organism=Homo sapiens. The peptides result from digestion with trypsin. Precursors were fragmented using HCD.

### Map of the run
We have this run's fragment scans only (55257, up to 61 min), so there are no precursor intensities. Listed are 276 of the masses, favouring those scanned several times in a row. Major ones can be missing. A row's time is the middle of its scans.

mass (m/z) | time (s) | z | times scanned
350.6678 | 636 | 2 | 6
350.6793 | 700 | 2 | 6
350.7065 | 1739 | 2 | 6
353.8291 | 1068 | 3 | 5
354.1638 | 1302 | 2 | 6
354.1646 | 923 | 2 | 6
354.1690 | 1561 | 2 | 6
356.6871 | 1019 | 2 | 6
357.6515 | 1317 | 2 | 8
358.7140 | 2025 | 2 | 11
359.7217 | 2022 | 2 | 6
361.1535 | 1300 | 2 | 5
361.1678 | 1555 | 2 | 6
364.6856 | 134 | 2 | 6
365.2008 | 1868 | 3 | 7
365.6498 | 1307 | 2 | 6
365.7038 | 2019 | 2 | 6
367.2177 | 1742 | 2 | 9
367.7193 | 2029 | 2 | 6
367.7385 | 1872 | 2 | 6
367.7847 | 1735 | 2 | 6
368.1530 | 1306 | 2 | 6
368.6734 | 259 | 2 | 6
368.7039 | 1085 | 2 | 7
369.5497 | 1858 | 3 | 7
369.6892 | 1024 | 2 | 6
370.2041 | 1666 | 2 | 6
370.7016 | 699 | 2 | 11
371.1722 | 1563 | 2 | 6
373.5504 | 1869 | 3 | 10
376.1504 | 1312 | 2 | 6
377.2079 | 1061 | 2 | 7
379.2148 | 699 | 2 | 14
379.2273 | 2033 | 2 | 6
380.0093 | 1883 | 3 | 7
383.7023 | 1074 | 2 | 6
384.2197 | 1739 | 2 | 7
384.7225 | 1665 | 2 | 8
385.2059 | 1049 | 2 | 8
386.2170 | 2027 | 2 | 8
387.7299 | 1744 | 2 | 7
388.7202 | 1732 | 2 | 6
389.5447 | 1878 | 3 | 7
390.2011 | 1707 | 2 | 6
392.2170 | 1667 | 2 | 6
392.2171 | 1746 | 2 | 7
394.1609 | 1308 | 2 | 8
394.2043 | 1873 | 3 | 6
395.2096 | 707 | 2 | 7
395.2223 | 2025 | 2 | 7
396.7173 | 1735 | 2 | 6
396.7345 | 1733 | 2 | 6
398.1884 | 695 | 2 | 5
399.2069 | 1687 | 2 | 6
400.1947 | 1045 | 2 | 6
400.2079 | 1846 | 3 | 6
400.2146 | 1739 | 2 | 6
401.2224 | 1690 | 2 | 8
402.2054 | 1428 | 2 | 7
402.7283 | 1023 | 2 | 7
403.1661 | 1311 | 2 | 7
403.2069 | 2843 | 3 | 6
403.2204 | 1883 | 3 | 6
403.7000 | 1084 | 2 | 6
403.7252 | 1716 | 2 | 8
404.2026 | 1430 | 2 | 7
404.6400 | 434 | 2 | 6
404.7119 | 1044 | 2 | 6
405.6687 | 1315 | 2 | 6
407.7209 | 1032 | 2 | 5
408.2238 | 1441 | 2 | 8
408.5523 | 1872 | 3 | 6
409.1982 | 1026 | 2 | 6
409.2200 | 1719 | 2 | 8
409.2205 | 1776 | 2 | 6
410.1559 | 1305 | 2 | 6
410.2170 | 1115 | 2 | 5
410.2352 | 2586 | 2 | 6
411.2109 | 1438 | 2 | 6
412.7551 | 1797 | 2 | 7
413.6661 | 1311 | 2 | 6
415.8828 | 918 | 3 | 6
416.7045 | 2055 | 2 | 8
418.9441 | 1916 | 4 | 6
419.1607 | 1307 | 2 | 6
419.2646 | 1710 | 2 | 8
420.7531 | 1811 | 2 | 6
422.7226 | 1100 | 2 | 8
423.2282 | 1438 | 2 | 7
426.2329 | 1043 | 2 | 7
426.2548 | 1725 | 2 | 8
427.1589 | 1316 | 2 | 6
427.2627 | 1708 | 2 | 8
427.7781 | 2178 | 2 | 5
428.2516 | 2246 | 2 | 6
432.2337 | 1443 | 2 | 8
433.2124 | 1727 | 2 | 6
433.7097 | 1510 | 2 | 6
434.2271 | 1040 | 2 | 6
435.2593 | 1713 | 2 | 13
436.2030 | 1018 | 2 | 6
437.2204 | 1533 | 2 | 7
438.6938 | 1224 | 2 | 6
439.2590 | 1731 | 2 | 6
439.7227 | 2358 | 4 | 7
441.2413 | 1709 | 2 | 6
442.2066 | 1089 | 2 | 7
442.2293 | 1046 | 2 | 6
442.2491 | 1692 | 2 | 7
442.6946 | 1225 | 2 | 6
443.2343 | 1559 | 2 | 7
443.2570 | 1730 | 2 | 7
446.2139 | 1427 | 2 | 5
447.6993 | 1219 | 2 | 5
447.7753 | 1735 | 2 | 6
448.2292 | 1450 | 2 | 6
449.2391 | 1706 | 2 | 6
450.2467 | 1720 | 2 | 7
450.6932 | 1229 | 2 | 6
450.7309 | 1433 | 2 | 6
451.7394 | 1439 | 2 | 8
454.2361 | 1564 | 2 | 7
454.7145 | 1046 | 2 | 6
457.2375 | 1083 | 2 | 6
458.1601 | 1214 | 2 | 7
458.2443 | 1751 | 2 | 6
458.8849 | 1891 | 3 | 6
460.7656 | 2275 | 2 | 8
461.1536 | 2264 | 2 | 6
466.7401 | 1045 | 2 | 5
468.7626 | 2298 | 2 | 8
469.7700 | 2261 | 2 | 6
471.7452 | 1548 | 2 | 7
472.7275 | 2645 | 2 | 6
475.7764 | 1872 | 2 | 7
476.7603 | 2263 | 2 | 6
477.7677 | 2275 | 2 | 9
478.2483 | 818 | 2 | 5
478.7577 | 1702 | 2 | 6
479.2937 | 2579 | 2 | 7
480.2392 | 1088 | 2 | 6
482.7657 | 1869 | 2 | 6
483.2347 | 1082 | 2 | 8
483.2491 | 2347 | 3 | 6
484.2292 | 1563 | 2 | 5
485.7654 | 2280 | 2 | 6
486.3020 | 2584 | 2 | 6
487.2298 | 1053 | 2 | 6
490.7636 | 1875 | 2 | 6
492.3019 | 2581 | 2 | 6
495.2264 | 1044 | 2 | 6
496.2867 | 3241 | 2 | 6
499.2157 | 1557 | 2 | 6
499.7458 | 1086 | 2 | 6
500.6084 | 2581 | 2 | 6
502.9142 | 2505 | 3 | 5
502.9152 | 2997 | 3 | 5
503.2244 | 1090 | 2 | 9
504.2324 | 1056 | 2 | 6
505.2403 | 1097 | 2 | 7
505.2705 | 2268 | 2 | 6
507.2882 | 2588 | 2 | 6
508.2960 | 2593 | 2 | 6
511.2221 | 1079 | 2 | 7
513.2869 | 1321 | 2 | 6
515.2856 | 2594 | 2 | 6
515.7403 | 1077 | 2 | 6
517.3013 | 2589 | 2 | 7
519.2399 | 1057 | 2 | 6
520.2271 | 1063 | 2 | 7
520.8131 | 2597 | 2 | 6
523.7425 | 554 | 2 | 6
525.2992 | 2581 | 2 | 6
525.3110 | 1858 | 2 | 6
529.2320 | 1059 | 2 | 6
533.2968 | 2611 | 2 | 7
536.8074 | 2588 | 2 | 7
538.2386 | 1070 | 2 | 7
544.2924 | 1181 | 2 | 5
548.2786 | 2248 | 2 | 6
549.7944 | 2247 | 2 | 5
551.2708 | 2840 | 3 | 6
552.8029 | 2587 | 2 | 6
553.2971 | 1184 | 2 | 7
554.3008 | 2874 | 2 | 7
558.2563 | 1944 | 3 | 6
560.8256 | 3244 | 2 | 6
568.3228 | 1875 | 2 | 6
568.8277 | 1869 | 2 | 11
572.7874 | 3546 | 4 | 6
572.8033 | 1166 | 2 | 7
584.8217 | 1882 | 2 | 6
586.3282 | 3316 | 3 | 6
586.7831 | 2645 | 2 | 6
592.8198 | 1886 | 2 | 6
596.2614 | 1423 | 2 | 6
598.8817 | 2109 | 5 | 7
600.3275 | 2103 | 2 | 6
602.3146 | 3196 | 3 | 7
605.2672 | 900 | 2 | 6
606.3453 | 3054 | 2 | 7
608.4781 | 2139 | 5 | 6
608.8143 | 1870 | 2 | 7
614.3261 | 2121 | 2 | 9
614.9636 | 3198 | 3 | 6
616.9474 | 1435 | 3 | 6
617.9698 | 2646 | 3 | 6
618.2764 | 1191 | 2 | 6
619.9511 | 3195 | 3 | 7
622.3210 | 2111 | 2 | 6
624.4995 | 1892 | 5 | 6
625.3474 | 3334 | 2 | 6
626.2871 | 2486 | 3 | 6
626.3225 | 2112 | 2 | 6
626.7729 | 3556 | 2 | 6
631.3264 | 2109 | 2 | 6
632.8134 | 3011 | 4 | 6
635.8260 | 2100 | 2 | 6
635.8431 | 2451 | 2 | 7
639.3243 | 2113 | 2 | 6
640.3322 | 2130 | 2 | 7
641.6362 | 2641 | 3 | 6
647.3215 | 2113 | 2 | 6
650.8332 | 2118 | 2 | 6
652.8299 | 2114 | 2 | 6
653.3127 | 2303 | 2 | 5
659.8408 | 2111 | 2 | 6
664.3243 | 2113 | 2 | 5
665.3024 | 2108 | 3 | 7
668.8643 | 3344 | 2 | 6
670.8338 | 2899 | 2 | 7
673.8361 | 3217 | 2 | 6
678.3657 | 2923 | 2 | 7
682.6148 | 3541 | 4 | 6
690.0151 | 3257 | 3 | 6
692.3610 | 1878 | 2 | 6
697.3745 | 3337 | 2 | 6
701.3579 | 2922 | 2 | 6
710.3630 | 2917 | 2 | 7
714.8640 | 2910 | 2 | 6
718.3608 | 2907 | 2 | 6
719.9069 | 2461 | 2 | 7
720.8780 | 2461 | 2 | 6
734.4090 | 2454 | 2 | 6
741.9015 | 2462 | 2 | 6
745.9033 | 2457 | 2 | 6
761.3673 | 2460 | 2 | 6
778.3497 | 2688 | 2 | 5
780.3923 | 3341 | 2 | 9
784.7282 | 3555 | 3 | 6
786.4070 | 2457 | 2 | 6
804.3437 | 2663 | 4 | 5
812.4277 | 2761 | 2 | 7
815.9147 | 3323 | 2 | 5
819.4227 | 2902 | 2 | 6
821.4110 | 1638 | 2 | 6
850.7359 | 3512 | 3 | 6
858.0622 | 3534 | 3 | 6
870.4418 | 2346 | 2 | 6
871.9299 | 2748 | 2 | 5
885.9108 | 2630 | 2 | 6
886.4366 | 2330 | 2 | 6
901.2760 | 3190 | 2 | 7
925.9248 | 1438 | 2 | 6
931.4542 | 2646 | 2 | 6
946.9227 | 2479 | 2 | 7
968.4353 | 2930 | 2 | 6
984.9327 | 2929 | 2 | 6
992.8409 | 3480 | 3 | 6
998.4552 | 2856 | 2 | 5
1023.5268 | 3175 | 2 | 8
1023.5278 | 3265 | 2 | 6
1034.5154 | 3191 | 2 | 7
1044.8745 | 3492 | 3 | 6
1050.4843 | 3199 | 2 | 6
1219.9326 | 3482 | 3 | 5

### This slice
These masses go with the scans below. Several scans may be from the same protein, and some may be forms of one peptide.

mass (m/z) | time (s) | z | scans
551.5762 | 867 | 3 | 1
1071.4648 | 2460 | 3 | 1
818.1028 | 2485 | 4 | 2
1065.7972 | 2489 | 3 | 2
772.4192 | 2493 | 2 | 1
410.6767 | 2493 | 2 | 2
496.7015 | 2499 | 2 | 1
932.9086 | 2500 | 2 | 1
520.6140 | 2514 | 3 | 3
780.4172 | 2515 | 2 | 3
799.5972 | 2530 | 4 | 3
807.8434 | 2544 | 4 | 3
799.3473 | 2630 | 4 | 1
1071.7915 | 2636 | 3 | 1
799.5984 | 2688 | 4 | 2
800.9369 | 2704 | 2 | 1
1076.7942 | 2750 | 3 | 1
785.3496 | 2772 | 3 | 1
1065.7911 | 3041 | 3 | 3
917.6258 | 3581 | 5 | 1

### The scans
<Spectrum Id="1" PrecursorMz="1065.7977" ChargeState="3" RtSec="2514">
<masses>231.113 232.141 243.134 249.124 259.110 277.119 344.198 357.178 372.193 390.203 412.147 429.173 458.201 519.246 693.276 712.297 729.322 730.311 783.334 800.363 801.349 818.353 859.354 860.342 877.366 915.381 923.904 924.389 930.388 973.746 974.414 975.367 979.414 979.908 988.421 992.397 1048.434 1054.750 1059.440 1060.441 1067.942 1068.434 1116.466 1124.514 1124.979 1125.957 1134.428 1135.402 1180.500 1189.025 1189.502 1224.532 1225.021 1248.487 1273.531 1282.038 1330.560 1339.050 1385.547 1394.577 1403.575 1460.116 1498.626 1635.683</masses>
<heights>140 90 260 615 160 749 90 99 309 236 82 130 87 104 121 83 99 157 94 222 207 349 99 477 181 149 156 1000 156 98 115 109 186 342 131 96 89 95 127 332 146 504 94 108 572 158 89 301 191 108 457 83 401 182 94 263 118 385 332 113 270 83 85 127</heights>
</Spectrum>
Annotation: none
ID: unassigned

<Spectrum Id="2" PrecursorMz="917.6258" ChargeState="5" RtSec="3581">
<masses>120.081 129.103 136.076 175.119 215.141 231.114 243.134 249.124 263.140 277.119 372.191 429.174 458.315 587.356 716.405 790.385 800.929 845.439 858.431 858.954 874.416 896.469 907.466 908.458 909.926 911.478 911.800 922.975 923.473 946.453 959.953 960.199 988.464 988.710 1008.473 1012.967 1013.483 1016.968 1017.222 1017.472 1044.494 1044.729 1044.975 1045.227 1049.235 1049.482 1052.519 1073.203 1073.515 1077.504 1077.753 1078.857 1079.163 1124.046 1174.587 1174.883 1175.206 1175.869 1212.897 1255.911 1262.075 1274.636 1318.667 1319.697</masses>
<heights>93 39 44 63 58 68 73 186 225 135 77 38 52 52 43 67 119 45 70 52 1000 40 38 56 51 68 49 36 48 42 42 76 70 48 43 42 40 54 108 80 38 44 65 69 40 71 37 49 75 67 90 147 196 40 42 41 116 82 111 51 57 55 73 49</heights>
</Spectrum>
Annotation:
ion	m/z
F immonium	120.08
y1	175.12
a2	249.12
b2	277.12
b3-H2O	372.19
int. ENNA	429.17
y4	458.32
y5	587.36
y6	716.41
y14++	800.93
y7	845.44
y15++	858.43
y16++	922.98
y16++ isotope	923.47
y28+++	1078.86
y20++	1124.05
y30+++	1174.88
y11	1274.64
ID: EFLENNAELC[Carbamidomethyl]QPDHIHIC[Carbamidomethyl]DGSEEEN[Deamidated]GRLLGQMEEEGILR via the M+2 peak 0.80 / EFLENNAELC[Carbamidomethyl]QPDHIHIC[Carbamidomethyl]DGSEEENGRLLGQMEEEGILR via the M+3 peak 0.05
The extra dalton could be deamidation or an isotope peak.
From: Phosphoenolpyruvate carboxykinase, cytosolic [GTP] (PCK1, P35558)

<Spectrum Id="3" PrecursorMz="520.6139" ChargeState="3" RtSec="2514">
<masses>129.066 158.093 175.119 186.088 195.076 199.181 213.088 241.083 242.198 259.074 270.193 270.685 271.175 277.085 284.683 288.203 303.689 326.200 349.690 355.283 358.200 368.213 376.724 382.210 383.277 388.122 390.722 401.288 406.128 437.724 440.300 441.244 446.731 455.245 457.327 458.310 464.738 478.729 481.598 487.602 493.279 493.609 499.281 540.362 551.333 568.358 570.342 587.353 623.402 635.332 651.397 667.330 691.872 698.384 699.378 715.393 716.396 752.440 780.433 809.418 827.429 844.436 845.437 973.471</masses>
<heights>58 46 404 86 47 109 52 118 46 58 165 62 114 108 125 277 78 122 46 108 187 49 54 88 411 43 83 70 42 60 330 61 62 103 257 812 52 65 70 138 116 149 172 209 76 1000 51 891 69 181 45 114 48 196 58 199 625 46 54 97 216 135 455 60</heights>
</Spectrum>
Annotation:
ion	m/z
y1-NH3	158.09
y1	175.12
int. GQ	186.09
a2	242.20
int. M[Oxidation]E-H2O	259.07
b2	270.19
y2-NH3	271.18
int. M[Oxidation]E	277.09
b5++	284.68
y2	288.20
b6-NH3++	349.69
a3	355.28
b6++	358.20
b3	383.28
y3	401.29
int. M[Oxidation]EE	406.13
b4	440.30
y4	458.31
b8-NH3++	478.73
parent-CH4SO+++	499.28
a5	540.36
b5-NH3	551.33
b5	568.36
y5	587.35
b6-CH4SO	651.40
y6-H2O	698.38
b6	715.39
y6	716.40
b7-CH4SO	780.43
y7-H2O	827.43
b7	844.44
y7	845.44
b8	973.47
ID: RLLGQM[Oxidation]EEEGILR 0.99
From: Phosphoenolpyruvate carboxykinase, cytosolic [GTP] (PCK1, P35558)

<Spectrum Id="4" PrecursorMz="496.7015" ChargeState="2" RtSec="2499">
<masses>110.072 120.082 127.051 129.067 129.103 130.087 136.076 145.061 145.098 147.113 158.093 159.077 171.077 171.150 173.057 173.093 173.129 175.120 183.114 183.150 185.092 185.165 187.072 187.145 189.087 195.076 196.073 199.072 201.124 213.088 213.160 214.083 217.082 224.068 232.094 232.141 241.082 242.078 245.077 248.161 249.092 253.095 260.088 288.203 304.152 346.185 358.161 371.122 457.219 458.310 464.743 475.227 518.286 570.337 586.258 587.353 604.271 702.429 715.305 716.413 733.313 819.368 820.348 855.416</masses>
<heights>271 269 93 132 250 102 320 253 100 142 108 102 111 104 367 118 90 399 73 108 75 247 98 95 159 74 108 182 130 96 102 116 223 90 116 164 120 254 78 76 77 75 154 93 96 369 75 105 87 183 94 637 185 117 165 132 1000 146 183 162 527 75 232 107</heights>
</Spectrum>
Annotation:
ion	m/z
a2	145.06
y1-NH3	158.09
b2	173.06
y1	175.12
int. SE-CO	189.09
int. SE-H2O	199.07
int. SE	217.08
a3	232.09
y2	232.14
b3-H2O	242.08
b3	260.09
y3	346.19
b4-H2O	371.12
y4-H2O	457.22
y4	475.23
y5-H2O	586.26
y5	604.27
y6-H2O	715.31
y6	733.31
y7	820.35
ID: DGSEEENGR 0.99
From: Phosphoenolpyruvate carboxykinase, cytosolic [GTP] (PCK1, P35558)

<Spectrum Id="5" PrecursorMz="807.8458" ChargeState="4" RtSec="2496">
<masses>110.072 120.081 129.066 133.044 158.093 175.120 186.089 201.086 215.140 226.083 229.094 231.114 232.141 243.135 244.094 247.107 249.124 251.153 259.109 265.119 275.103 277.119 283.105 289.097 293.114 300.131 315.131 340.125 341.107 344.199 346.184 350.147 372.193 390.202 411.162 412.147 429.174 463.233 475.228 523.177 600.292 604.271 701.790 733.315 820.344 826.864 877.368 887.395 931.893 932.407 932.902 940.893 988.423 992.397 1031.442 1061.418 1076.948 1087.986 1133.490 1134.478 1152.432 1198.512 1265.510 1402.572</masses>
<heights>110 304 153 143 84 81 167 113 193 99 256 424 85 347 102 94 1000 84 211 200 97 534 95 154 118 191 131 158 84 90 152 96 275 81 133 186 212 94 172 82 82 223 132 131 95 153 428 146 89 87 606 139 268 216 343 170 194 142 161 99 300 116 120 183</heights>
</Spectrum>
Annotation: none
ID: no reliable match

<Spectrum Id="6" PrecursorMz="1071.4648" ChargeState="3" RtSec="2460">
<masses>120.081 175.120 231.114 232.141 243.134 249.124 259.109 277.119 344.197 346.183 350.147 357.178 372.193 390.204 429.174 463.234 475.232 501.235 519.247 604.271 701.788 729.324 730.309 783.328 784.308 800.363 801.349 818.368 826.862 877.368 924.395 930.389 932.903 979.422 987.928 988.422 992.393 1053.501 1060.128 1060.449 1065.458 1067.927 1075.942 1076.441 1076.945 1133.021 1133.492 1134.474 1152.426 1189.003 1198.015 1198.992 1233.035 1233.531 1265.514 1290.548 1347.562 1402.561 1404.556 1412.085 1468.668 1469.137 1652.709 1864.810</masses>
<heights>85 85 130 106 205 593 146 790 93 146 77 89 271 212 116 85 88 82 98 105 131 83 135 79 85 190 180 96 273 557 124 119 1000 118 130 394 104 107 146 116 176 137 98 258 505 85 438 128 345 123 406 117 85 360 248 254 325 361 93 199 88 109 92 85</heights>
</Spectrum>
Against scan 4, the neutral mass is about 2219.98 Da heavier. Shared peaks include scan 4's y1, y2, y3, y4 and y5.
Annotation:
ion	m/z
F immonium	120.08
y1	175.12
y2	232.14
int. LE	243.13
a2	249.12
b2-H2O	259.11
b2	277.12
y3	346.18
int. PDH	350.15
int. LEN	357.18
b3-H2O	372.19
b3	390.20
int. ENNA	429.17
int. PDHI	463.23
y4	475.23
b4-H2O	501.24
b4	519.25
y5	604.27
y12++	701.79
b6-H2O	729.32
b6-NH3	730.31
b7-H2O	800.36
b7-NH3	801.35
b7	818.37
y14++	826.86
y8	877.37
y16-NH3++	924.40
b8-NH3	930.39
y16++	932.90
y25+++	979.42
y17-H2O++	987.93
y17-NH3++	988.42
y9	992.39
parent-H2O+++	1065.46
y18-H2O++	1067.93
y18++	1076.95
y19++	1133.49
y10	1152.43
y20-H2O++	1189.00
y20++	1198.02
y21++	1233.53
y11	1265.51
y22++	1290.55
y23++	1347.56
y12	1402.56
y24++	1412.09
y14	1652.71
y16	1864.81
ID: EFLENNAELC[Carbamidomethyl]QPDHIHIC[Carbamidomethyl]DGSEEENGR 0.99
From: Phosphoenolpyruvate carboxykinase, cytosolic [GTP] (PCK1, P35558)

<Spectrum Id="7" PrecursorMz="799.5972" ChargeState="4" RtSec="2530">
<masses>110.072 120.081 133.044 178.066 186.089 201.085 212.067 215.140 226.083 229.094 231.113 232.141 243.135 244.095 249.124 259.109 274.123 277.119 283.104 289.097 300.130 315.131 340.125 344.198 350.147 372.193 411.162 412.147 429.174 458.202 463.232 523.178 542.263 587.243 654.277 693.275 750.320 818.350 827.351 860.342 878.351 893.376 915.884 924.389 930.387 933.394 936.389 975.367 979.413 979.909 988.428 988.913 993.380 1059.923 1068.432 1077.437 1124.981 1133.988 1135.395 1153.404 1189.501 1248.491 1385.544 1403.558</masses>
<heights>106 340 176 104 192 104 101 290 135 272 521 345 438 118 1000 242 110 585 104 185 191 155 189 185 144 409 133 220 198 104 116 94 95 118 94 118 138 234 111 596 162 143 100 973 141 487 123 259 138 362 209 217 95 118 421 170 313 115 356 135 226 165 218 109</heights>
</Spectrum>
Compared with scan 6, this peptide measures about 17.01 Da lighter. Recurring here: scan 6's b2 and y2. Moved by the same mass: scan 6's y8 to 860.34, y9 to 975.37, y10 to 1135.40, y11 to 1248.49, y12 to 1385.54.
Annotation:
ion	m/z
H immonium	110.07
F immonium	120.08
C(cam) immonium	133.04
int. NA	186.09
int. LE-CO	215.14
int. EN-H2O	226.08
int. NN	229.09
y2	232.14
int. LE	243.14
int. EN	244.10
a2	249.12
b2-H2O	259.11
int. LC[Carbamidomethyl]	274.12
b2	277.12
int. C[Carbamidomethyl]Q	289.10
int. NNA	300.13
int. NAE	315.13
int. PDH	350.15
b3-H2O	372.19
int. ENNA	429.17
y4	458.20
int. PDHI	463.23
y5	587.24
y12++	693.28
y19+++	750.32
y14++	818.35
b21+++	827.35
y8	860.34
y16-NH3++	915.88
y16++	924.39
b8-NH3	930.39
y9	975.37
y17-H2O++	979.41
y17-NH3++	979.91
y17++	988.43
y18-NH3++	1059.92
y18++	1068.43
y19++	1124.98
y10	1135.40
y20++	1189.50
y11	1248.49
y12	1385.54
y24++	1403.56
ID: EFLENNAELC[Carbamidomethyl]QPDHIHIC[Carbamidomethyl]DGSEEEN[Ammonia-loss]GR 0.70
From: Phosphoenolpyruvate carboxykinase, cytosolic [GTP] (PCK1, P35558), if the peptide is right

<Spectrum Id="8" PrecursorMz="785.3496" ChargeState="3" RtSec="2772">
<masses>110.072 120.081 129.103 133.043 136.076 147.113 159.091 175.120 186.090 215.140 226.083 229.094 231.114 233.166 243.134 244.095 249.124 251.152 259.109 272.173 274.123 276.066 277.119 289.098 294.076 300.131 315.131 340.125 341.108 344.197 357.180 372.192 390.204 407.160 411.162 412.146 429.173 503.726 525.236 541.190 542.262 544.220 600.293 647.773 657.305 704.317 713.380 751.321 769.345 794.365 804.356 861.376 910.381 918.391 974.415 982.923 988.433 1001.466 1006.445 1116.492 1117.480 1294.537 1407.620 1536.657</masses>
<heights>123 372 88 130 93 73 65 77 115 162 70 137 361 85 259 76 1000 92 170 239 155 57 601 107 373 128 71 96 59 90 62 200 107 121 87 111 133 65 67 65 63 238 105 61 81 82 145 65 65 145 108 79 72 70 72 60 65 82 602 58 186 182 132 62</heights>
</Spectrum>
Against scan 6, the neutral mass is about 858.35 Da lighter. Recurring here: that scan's b2 and b3. Shifted by that mass: scan 6's y10 to 294.08 (y2 here), y11 to 407.16 (y3 here), y12 to 544.22 (y4 here), y14 to 794.37 (y6 here), y16 to 1006.45 (y8 here).
Annotation:
ion	m/z
H immonium	110.07
F immonium	120.08
C(cam) immonium	133.04
int. NA	186.09
int. LE-CO	215.14
int. EN-H2O	226.08
int. NN	229.09
int. LE	243.13
int. EN	244.10
a2	249.12
int. HI	251.15
b2-H2O	259.11
int. LC[Carbamidomethyl]	274.12
y2-H2O	276.07
b2	277.12
int. C[Carbamidomethyl]Q	289.10
y2	294.08
int. NNA	300.13
int. NAE	315.13
int. LEN	357.18
b3-H2O	372.19
b3	390.20
y3	407.16
int. ENNA	429.17
y8++	503.73
y4	544.22
int. PDHIH	600.29
y10++	647.77
y5	657.31
y11++	704.32
int. PDHIHI	713.38
y6	794.37
y13++	804.36
y14++	861.38
y15++	918.39
y16++	982.92
y8-H2O	988.43
y8	1006.45
y9-H2O	1116.49
y9-NH3	1117.48
y10	1294.54
y11	1407.62
y12	1536.66
ID: EFLENNAELC[Carbamidomethyl]QPDHIHIC[Carbamidomethyl]D 0.99
From: Phosphoenolpyruvate carboxykinase, cytosolic [GTP] (PCK1, P35558)

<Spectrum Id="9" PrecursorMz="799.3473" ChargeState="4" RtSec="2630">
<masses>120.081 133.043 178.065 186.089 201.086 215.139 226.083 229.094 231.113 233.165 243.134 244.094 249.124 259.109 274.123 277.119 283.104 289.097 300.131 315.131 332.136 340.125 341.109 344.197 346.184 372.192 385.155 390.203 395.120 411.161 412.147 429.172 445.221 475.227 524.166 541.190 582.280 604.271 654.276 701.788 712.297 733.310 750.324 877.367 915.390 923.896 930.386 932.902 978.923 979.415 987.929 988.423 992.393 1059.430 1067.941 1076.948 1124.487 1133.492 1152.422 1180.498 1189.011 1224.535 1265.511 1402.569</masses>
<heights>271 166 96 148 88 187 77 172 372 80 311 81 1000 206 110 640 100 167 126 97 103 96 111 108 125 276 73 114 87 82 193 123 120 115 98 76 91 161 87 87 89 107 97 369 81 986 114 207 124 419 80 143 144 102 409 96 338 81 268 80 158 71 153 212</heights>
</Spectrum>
Annotation: none
ID: no peptide assigned

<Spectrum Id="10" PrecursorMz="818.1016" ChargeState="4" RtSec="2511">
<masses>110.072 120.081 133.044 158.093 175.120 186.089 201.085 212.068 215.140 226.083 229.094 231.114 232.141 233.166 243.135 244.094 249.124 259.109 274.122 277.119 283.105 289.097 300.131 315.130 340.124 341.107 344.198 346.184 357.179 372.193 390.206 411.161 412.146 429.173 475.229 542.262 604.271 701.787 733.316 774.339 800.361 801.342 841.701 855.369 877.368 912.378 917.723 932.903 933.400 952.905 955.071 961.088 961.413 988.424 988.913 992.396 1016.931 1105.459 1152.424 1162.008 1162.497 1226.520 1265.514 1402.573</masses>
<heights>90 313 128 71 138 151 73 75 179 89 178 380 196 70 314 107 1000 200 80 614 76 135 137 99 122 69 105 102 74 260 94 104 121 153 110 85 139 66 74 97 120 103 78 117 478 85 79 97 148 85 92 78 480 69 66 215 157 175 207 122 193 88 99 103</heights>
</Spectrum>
Relative to scan 6, this peptide measures about 57.00 Da heavier. The peaks in common include scan 6's y4, y5, y8, y9, y10, y11, y12 and y12++. Shifted by that mass, divided by the ion's charge: that scan's y14++ to 855.37, y16++ to 961.41, y18++ to 1105.46, y19++ to 1162.01, y20++ to 1226.52.
Annotation:
ion	m/z
H immonium	110.07
F immonium	120.08
C(cam) immonium	133.04
y1-NH3	158.09
y1	175.12
int. NA	186.09
int. LE-CO	215.14
int. EN-H2O	226.08
int. NN	229.09
y2	232.14
int. LE	243.14
int. EN	244.09
a2	249.12
b2-H2O	259.11
int. LC[Carbamidomethyl]	274.12
b2	277.12
int. C[Carbamidomethyl]Q	289.10
int. NNA	300.13
int. NAE	315.13
y3	346.18
int. LEN	357.18
b3-H2O	372.19
b3	390.21
int. ENNA	429.17
y4	475.23
y5	604.27
y12++	701.79
y6	733.32
b7-H2O	800.36
b7-NH3	801.34
y21+++	841.70
y14++	855.37
y8	877.37
y23+++	917.72
y16-NH3++	952.91
y16++	961.41
y9	992.40
y17-NH3++	1016.93
y18++	1105.46
y10	1152.42
y19++	1162.01
y20++	1226.52
y11	1265.51
y12	1402.57
ID: EFLENNAELC[Carbamidomethyl]QPDH[Carbamidomethyl]IHIC[Carbamidomethyl]DGSEEENGR 0.70
From: Phosphoenolpyruvate carboxykinase, cytosolic [GTP] (PCK1, P35558), if the peptide is right

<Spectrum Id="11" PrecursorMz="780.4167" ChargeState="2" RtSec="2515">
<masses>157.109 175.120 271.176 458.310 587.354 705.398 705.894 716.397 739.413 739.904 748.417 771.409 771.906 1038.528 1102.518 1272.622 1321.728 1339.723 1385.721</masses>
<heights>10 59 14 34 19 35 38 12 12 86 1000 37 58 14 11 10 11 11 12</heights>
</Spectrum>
The same neutral mass as scan 3, in a different charge state and at about the same time. The peaks in common include scan 3's y1, y4, y5 and y6.
Annotation:
ion	m/z
y1-H2O	157.11
y1	175.12
y2-NH3	271.18
y4	458.31
y5	587.35
y6	716.40
parent-CH4SO++	748.42
parent-H2O++	771.41
parent-NH3++	771.91
b9-CH4SO	1038.53
b9	1102.52
b11	1272.62
y12-CH4SO	1339.72
b12	1385.72
ID: RLLGQM[Oxidation]EEEGILR 0.90
From: Phosphoenolpyruvate carboxykinase, cytosolic [GTP] (PCK1, P35558)

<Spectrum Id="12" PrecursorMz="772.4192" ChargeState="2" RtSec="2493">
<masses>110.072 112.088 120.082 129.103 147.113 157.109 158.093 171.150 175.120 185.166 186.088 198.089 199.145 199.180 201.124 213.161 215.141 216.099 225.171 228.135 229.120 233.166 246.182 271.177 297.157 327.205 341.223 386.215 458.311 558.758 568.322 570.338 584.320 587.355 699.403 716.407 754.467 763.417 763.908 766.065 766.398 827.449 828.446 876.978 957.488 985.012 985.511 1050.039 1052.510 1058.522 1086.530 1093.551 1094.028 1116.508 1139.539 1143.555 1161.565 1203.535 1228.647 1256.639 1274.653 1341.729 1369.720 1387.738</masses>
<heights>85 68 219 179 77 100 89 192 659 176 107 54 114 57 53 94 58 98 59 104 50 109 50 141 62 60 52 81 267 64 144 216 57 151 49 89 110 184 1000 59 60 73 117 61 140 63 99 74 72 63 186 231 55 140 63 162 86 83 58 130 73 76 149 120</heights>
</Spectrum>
Relative to scan 11, the neutral mass is about 15.99 Da lighter. Recurring here: that scan's y1, y4, y5 and y6. Moved by the same mass: that scan's b9 to 1086.53, b11 to 1256.64, b12 to 1369.72.
Annotation:
ion	m/z
R-NH3 immonium	112.09
y1-H2O	157.11
y1-NH3	158.09
y1	175.12
int. GQ	186.09
y2-NH3	271.18
y4	458.31
y5	587.36
b6	699.40
y6	716.41
parent-H2O++	763.42
parent-NH3++	763.91
b7	828.45
b8	957.49
b9	1086.53
b10	1143.56
y10	1161.57
a11	1228.65
b11	1256.64
y11	1274.65
a12	1341.73
b12	1369.72
y12	1387.74
ID: RLLGQMEEEGILR 0.99
From: Phosphoenolpyruvate carboxykinase, cytosolic [GTP] (PCK1, P35558)

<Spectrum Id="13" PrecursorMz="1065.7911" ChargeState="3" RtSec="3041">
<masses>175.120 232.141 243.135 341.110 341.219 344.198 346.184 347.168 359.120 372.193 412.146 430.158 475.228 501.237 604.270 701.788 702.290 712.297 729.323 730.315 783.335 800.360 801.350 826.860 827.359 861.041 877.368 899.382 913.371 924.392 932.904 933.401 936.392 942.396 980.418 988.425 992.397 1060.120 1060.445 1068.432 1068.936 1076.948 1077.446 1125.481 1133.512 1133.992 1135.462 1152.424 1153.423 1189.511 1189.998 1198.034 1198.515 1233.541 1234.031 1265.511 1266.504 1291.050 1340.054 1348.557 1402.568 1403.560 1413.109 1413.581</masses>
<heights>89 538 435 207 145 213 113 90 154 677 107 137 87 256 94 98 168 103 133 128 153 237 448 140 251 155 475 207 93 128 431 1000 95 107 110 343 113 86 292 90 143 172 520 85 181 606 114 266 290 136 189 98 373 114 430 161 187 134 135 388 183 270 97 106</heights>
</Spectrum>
Annotation: none
ID: unidentified

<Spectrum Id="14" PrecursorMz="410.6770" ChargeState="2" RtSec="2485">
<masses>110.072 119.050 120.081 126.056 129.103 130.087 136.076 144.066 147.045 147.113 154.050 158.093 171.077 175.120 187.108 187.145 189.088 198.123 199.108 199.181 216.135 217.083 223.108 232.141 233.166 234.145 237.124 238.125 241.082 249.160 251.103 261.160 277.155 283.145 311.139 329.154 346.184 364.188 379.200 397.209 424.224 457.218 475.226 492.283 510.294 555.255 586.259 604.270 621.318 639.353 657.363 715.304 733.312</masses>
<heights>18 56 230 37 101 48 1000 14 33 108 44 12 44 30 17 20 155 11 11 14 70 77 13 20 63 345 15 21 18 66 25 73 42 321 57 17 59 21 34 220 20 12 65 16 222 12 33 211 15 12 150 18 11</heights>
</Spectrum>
Against scan 4, the neutral mass is about 172.05 Da lighter. Shared peaks include that scan's y1, y2, y3, y4, y5 and y6.
Annotation:
ion	m/z
y1-NH3	158.09
y1	175.12
a2	189.09
b2	217.08
y2	232.14
y3-NH3	329.15
y3	346.18
y4-H2O	457.22
y4	475.23
y5-H2O	586.26
y5	604.27
y6-H2O	715.30
y6	733.31
ID: SEEENGR 0.99
From: Phosphoenolpyruvate carboxykinase, cytosolic [GTP] (PCK1, P35558)

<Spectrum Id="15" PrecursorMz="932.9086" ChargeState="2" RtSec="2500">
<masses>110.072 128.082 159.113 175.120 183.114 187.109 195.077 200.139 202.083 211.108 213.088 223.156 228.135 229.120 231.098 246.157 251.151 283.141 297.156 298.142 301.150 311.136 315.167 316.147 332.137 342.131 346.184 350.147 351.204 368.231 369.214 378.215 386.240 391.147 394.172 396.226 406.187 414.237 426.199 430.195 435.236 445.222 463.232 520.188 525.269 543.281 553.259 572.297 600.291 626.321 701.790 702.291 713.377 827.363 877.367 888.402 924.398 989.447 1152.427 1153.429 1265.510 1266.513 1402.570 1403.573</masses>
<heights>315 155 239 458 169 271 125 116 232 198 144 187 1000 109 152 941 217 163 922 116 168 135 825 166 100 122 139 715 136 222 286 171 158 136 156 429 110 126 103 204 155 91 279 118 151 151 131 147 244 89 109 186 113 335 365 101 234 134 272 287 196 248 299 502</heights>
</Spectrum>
Against scan 6, the neutral mass is about 1347.57 Da lighter. Recurring here: scan 6's y1, y3, y8, y10, y11, y12 and y12++.
Annotation:
ion	m/z
H immonium	110.07
y1	175.12
b2-H2O	195.08
b2	213.09
b3-H2O	332.14
y3	346.18
b3	350.15
a4	435.24
b4-H2O	445.22
b4	463.23
a5	572.30
b5	600.29
y12++	701.79
y12++ isotope	702.29
b6	713.38
y8	877.37
y10	1152.43
y10 isotope	1153.43
y11	1265.51
y11 isotope	1266.51
y12	1402.57
y12 isotope	1403.57
ID: PDHIHIC[Carbamidomethyl]DGSEEENGR 0.90
From: Phosphoenolpyruvate carboxykinase, cytosolic [GTP] (PCK1, P35558)

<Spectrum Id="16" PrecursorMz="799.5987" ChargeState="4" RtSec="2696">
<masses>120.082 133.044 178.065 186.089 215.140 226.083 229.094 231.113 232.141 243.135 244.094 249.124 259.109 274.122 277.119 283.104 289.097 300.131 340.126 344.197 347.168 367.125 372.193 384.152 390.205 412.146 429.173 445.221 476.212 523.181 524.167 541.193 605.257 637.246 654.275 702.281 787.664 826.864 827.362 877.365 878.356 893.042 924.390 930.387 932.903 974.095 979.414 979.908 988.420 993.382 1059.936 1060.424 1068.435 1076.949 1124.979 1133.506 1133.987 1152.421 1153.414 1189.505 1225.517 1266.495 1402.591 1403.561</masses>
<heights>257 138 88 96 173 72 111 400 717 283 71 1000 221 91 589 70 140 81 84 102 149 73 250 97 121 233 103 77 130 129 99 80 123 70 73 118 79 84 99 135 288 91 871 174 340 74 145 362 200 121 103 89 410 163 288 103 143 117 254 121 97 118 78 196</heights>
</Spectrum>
Annotation: none
ID: no peptide assigned

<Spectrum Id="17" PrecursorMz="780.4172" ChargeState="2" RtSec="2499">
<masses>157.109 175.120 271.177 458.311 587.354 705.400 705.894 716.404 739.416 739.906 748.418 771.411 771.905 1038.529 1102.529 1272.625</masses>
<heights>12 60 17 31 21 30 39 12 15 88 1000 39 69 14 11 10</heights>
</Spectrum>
Same neutral mass as scan 3, in a different charge state and at about the same time. The peaks in common include that scan's y1, y4, y5 and y6.
Annotation:
ion	m/z
y1-H2O	157.11
y1	175.12
y2-NH3	271.18
y4	458.31
y5	587.35
y6	716.40
parent-CH4SO++	748.42
parent-H2O++	771.41
parent-NH3++	771.91
b9-CH4SO	1038.53
b9	1102.53
b11	1272.63
ID: RLLGQM[Oxidation]EEEGILR 0.90
From: Phosphoenolpyruvate carboxykinase, cytosolic [GTP] (PCK1, P35558)

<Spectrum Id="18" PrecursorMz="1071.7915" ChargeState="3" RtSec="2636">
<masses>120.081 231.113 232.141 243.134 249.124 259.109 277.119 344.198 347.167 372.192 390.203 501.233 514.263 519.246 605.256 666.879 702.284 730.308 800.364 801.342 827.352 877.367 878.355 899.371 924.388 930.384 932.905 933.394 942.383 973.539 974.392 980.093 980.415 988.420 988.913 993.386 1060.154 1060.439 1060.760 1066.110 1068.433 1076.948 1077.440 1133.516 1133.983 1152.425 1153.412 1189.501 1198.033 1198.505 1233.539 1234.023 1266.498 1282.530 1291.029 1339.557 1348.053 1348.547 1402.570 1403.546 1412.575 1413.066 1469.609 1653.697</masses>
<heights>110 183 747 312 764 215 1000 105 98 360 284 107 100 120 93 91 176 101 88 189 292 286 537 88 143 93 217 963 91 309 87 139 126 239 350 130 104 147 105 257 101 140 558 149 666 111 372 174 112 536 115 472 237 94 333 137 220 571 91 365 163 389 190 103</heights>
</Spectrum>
Against scan 6, the neutral mass is about 0.98 Da heavier. Recurring here: that scan's b2, b3, b4 and y2. Shifted by that mass: scan 6's y3 to 347.17, y5 to 605.26, y8 to 878.36, y9 to 993.39, y10 to 1153.41.
Annotation:
ion	m/z
F immonium	120.08
y2	232.14
int. LE	243.13
a2	249.12
b2-H2O	259.11
b2	277.12
y3	347.17
b3-H2O	372.19
b3	390.20
b4-H2O	501.23
b4	519.25
y5	605.26
y12++	702.28
b6-NH3	730.31
b7-H2O	800.36
b7-NH3	801.34
y14++	827.35
y8	878.36
y16-H2O++	924.39
b8-NH3	930.38
y16++	933.39
y17-H2O++	988.42
y17-NH3++	988.91
y9	993.39
parent-NH3+++	1066.11
y18-H2O++	1068.43
y18++	1077.44
y19++	1133.98
y10	1153.41
y20-H2O++	1189.50
y20++	1198.51
y21++	1234.02
y11	1266.50
y22-NH3++	1282.53
y22++	1291.03
y23-NH3++	1339.56
y23++	1348.05
y23++ isotope	1348.55
y12	1403.55
y24++	1412.58
y24++ isotope	1413.07
y14	1653.70
ID: EFLENNAELC[Carbamidomethyl]QPDHIHIC[Carbamidomethyl]DGSEEEN[Deamidated]GR 0.99
From: Phosphoenolpyruvate carboxykinase, cytosolic [GTP] (PCK1, P35558)

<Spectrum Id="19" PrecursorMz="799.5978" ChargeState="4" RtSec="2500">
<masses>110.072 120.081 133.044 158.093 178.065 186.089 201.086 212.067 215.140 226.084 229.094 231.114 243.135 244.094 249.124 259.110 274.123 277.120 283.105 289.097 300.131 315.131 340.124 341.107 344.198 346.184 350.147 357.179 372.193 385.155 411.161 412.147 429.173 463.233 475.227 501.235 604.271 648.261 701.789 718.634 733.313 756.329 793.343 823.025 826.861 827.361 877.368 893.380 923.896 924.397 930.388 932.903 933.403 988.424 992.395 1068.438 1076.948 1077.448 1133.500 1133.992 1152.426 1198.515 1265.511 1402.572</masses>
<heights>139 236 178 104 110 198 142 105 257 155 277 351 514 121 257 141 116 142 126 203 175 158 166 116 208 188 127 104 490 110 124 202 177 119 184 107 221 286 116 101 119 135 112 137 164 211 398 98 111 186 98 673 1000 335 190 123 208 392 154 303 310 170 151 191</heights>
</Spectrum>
Annotation: none
ID: not identified

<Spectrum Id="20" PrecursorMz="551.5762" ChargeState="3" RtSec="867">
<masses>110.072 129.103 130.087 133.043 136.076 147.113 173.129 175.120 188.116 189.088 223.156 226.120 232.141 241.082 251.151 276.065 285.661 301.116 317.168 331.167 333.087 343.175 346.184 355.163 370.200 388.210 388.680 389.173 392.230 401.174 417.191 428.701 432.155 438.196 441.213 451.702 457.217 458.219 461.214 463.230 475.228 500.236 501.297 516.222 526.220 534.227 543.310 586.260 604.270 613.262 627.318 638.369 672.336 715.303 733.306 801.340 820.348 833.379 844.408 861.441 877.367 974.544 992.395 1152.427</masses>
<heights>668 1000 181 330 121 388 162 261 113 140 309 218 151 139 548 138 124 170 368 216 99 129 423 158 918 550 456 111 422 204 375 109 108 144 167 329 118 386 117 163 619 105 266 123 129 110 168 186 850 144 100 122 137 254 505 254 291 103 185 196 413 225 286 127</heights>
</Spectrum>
Relative to scan 15, this peptide measures about 212.10 Da lighter. Shared peaks include that scan's y1, y3, y8 and y10.
Annotation:
ion	m/z
H immonium	110.07
C(cam) immonium	133.04
y1	175.12
a2	223.16
y2	232.14
b2	251.15
int. C[Carbamidomethyl]D	276.07
int. ENG	301.12
b5++	331.17
int. C[Carbamidomethyl]DG	333.09
y3	346.18
b3-H2O	370.20
b3	388.21
b6++	388.68
b7++	417.19
b8-H2O++	451.70
y4-H2O	457.22
y4	475.23
b4	501.30
b9-H2O++	516.22
y5-H2O	586.26
y5	604.27
y6-H2O	715.30
y7	820.35
b7	833.38
y8	877.37
y9	992.40
y10	1152.43
ID: HIHIC[Carbamidomethyl]DGSEEENGR 0.99
From: Phosphoenolpyruvate carboxykinase, cytosolic [GTP] (PCK1, P35558)

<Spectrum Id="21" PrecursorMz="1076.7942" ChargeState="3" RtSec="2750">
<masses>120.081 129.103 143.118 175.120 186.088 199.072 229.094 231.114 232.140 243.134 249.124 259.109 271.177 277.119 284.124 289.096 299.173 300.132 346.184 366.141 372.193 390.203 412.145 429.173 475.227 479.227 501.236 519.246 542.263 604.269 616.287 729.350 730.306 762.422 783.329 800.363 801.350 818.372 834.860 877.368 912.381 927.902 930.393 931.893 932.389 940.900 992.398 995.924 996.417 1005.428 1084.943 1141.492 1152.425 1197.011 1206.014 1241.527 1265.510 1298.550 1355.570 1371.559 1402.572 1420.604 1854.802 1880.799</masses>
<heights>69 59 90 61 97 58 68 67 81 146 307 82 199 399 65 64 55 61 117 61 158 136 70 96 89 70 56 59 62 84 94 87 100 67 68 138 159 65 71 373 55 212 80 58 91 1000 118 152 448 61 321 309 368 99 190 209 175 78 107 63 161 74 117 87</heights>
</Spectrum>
Against scan 6, the neutral mass is about 15.99 Da heavier. The peaks in common include that scan's y3, y4, y5, y8, y9, y10, y11 and y12. Moved by the same mass, divided by the ion's charge: scan 6's y14++ to 834.86, y16 to 1880.80, y16++ to 940.90, y18++ to 1084.94, y19++ to 1141.49.
Annotation:
ion	m/z
F immonium	120.08
y1	175.12
int. NA	186.09
int. NN	229.09
y2	232.14
int. LE	243.13
a2	249.12
b2-H2O	259.11
b2	277.12
int. C[Carbamidomethyl]Q	289.10
int. NNA	300.13
y3	346.18
int. PDH[Oxidation]	366.14
b3-H2O	372.19
b3	390.20
int. ENNA	429.17
y4	475.23
int. PDH[Oxidation]I	479.23
b4-H2O	501.24
b4	519.25
y5	604.27
int. PDH[Oxidation]IH	616.29
b6-NH3	730.31
b7-H2O	800.36
b7-NH3	801.35
b7	818.37
y14++	834.86
y8	877.37
b8-NH3	930.39
y16-H2O++	931.89
y16-NH3++	932.39
y16++	940.90
y9	992.40
y17-H2O++	995.92
y17-NH3++	996.42
y18++	1084.94
y19++	1141.49
y10	1152.43
y20-H2O++	1197.01
y20++	1206.01
y21++	1241.53
y11	1265.51
y22++	1298.55
y23++	1355.57
y12	1402.57
y16	1880.80
ID: EFLENNAELC[Carbamidomethyl]QPDH[Oxidation]IHIC[Carbamidomethyl]DGSEEENGR 0.70
From: Phosphoenolpyruvate carboxykinase, cytosolic [GTP] (PCK1, P35558), if the peptide is right

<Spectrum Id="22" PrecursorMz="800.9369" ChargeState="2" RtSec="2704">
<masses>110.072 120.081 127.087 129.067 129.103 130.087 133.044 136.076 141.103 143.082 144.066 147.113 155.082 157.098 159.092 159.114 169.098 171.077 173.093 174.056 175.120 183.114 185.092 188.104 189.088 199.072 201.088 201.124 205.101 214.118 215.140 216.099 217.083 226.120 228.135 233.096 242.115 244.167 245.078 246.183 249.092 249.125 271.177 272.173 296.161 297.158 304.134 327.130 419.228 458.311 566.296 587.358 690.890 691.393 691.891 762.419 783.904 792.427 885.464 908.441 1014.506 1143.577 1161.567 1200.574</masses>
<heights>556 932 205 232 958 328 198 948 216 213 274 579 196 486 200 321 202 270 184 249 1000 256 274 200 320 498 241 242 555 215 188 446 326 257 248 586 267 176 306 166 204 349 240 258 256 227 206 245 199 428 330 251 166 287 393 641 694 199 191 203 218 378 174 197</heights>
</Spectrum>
Relative to scan 12, this peptide measures about 57.04 Da heavier. Shared peaks include that scan's y1, y4, y5 and y10. Shifted by that mass: that scan's b7 to 885.46 (b8 here), b8 to 1014.51 (b9 here), b10 to 1200.57 (b11 here).
Annotation:
ion	m/z
y1	175.12
y2-NH3	271.18
y4	458.31
y5	587.36
b8	885.46
b9	1014.51
y10	1161.57
b11	1200.57
ID: GRLLGQMEEEGILR 0.75
From: Phosphoenolpyruvate carboxykinase, cytosolic [GTP] (PCK1, P35558), if the peptide is right

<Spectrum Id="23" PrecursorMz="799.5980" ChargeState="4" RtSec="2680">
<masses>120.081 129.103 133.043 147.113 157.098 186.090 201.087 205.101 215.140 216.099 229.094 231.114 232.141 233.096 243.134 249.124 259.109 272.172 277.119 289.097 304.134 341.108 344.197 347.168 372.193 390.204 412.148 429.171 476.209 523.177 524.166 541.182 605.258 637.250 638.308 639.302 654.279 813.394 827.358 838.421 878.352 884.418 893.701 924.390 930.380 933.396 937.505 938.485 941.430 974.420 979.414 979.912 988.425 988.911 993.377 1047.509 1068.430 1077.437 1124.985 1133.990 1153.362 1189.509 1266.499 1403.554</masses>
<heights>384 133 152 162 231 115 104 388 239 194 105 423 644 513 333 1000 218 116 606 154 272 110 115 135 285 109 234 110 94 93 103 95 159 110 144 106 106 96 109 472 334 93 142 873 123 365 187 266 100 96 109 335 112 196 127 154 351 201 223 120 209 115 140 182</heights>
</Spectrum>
Annotation:
ion	m/z
F immonium	120.08
C(cam) immonium	133.04
int. NA	186.09
int. AE	201.09
int. LE-CO	215.14
int. NN	229.09
y2	232.14
int. LE	243.13
a2	249.12
b2-H2O	259.11
b2	277.12
int. C[Carbamidomethyl]Q	289.10
b3-H2O	372.19
b3	390.20
int. ENNA	429.17
b21+++	827.36
y16++	924.39
b8-NH3	930.38
b16++	974.42
y17-H2O++	979.41
y17-NH3++	979.91
y17++	988.43
y18++	1068.43
y19++	1124.99
y20++	1189.51
y24++	1403.55
ID: EFLENNAELC[Carbamidomethyl]QPDHIHIC[Carbamidomethyl]DGSEEEN[Ammonia-loss]GR 0.30
From: Phosphoenolpyruvate carboxykinase, cytosolic [GTP] (PCK1, P35558), if the peptide is right

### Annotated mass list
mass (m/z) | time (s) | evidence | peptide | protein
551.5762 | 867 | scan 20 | HIHIC[Carbamidomethyl]DGSEEENGR | PCK1
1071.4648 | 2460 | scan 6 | EFLENNAELC[Carbamidomethyl]QPDHIHIC[Carbamidomethyl]DGSEEENGR | PCK1
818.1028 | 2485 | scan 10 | EFLENNAELC[Carbamidomethyl]QPDH[Carbamidomethyl]IHIC[Carbamidomethyl]DGSEEENGR (uncertain) | PCK1, if the peptide is right
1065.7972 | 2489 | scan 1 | unlabelled | -
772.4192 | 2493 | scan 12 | RLLGQMEEEGILR | PCK1
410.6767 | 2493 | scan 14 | SEEENGR | PCK1
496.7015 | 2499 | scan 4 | DGSEEENGR | PCK1
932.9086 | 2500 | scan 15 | PDHIHIC[Carbamidomethyl]DGSEEENGR | PCK1
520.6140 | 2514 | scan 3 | RLLGQM[Oxidation]EEEGILR | PCK1
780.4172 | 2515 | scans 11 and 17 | RLLGQM[Oxidation]EEEGILR | PCK1
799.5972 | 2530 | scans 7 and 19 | EFLENNAELC[Carbamidomethyl]QPDHIHIC[Carbamidomethyl]DGSEEEN[Ammonia-loss]GR (uncertain) | PCK1, if the peptide is right
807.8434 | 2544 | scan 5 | unlabelled | -
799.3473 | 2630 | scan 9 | unlabelled | -
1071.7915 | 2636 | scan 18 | EFLENNAELC[Carbamidomethyl]QPDHIHIC[Carbamidomethyl]DGSEEEN[Deamidated]GR | PCK1
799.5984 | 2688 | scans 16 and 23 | EFLENNAELC[Carbamidomethyl]QPDHIHIC[Carbamidomethyl]DGSEEEN[Ammonia-loss]GR (only a guess) | PCK1, if the peptide is right
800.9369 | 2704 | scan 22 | GRLLGQMEEEGILR (uncertain) | PCK1, if the peptide is right
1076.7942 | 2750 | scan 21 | EFLENNAELC[Carbamidomethyl]QPDH[Oxidation]IHIC[Carbamidomethyl]DGSEEENGR (uncertain) | PCK1, if the peptide is right
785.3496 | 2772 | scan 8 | EFLENNAELC[Carbamidomethyl]QPDHIHIC[Carbamidomethyl]D | PCK1
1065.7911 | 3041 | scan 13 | unlabelled | -
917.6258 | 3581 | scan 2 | EFLENNAELC[Carbamidomethyl]QPDHIHIC[Carbamidomethyl]DGSEEEN[Deamidated]GRLLGQMEEEGILR via the M+2 peak (uncertain) | PCK1

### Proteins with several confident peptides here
- Scans 2, 3, 4, 6, 8, 11, 12, 14, 15, 17, 18 and 20: 8 peptides of Phosphoenolpyruvate carboxykinase, cytosolic [GTP] (PCK1, P35558). These scans cover residues 29-67 of its 622 residues. Scans 7, 10, 21, 22 and 23 may belong here too.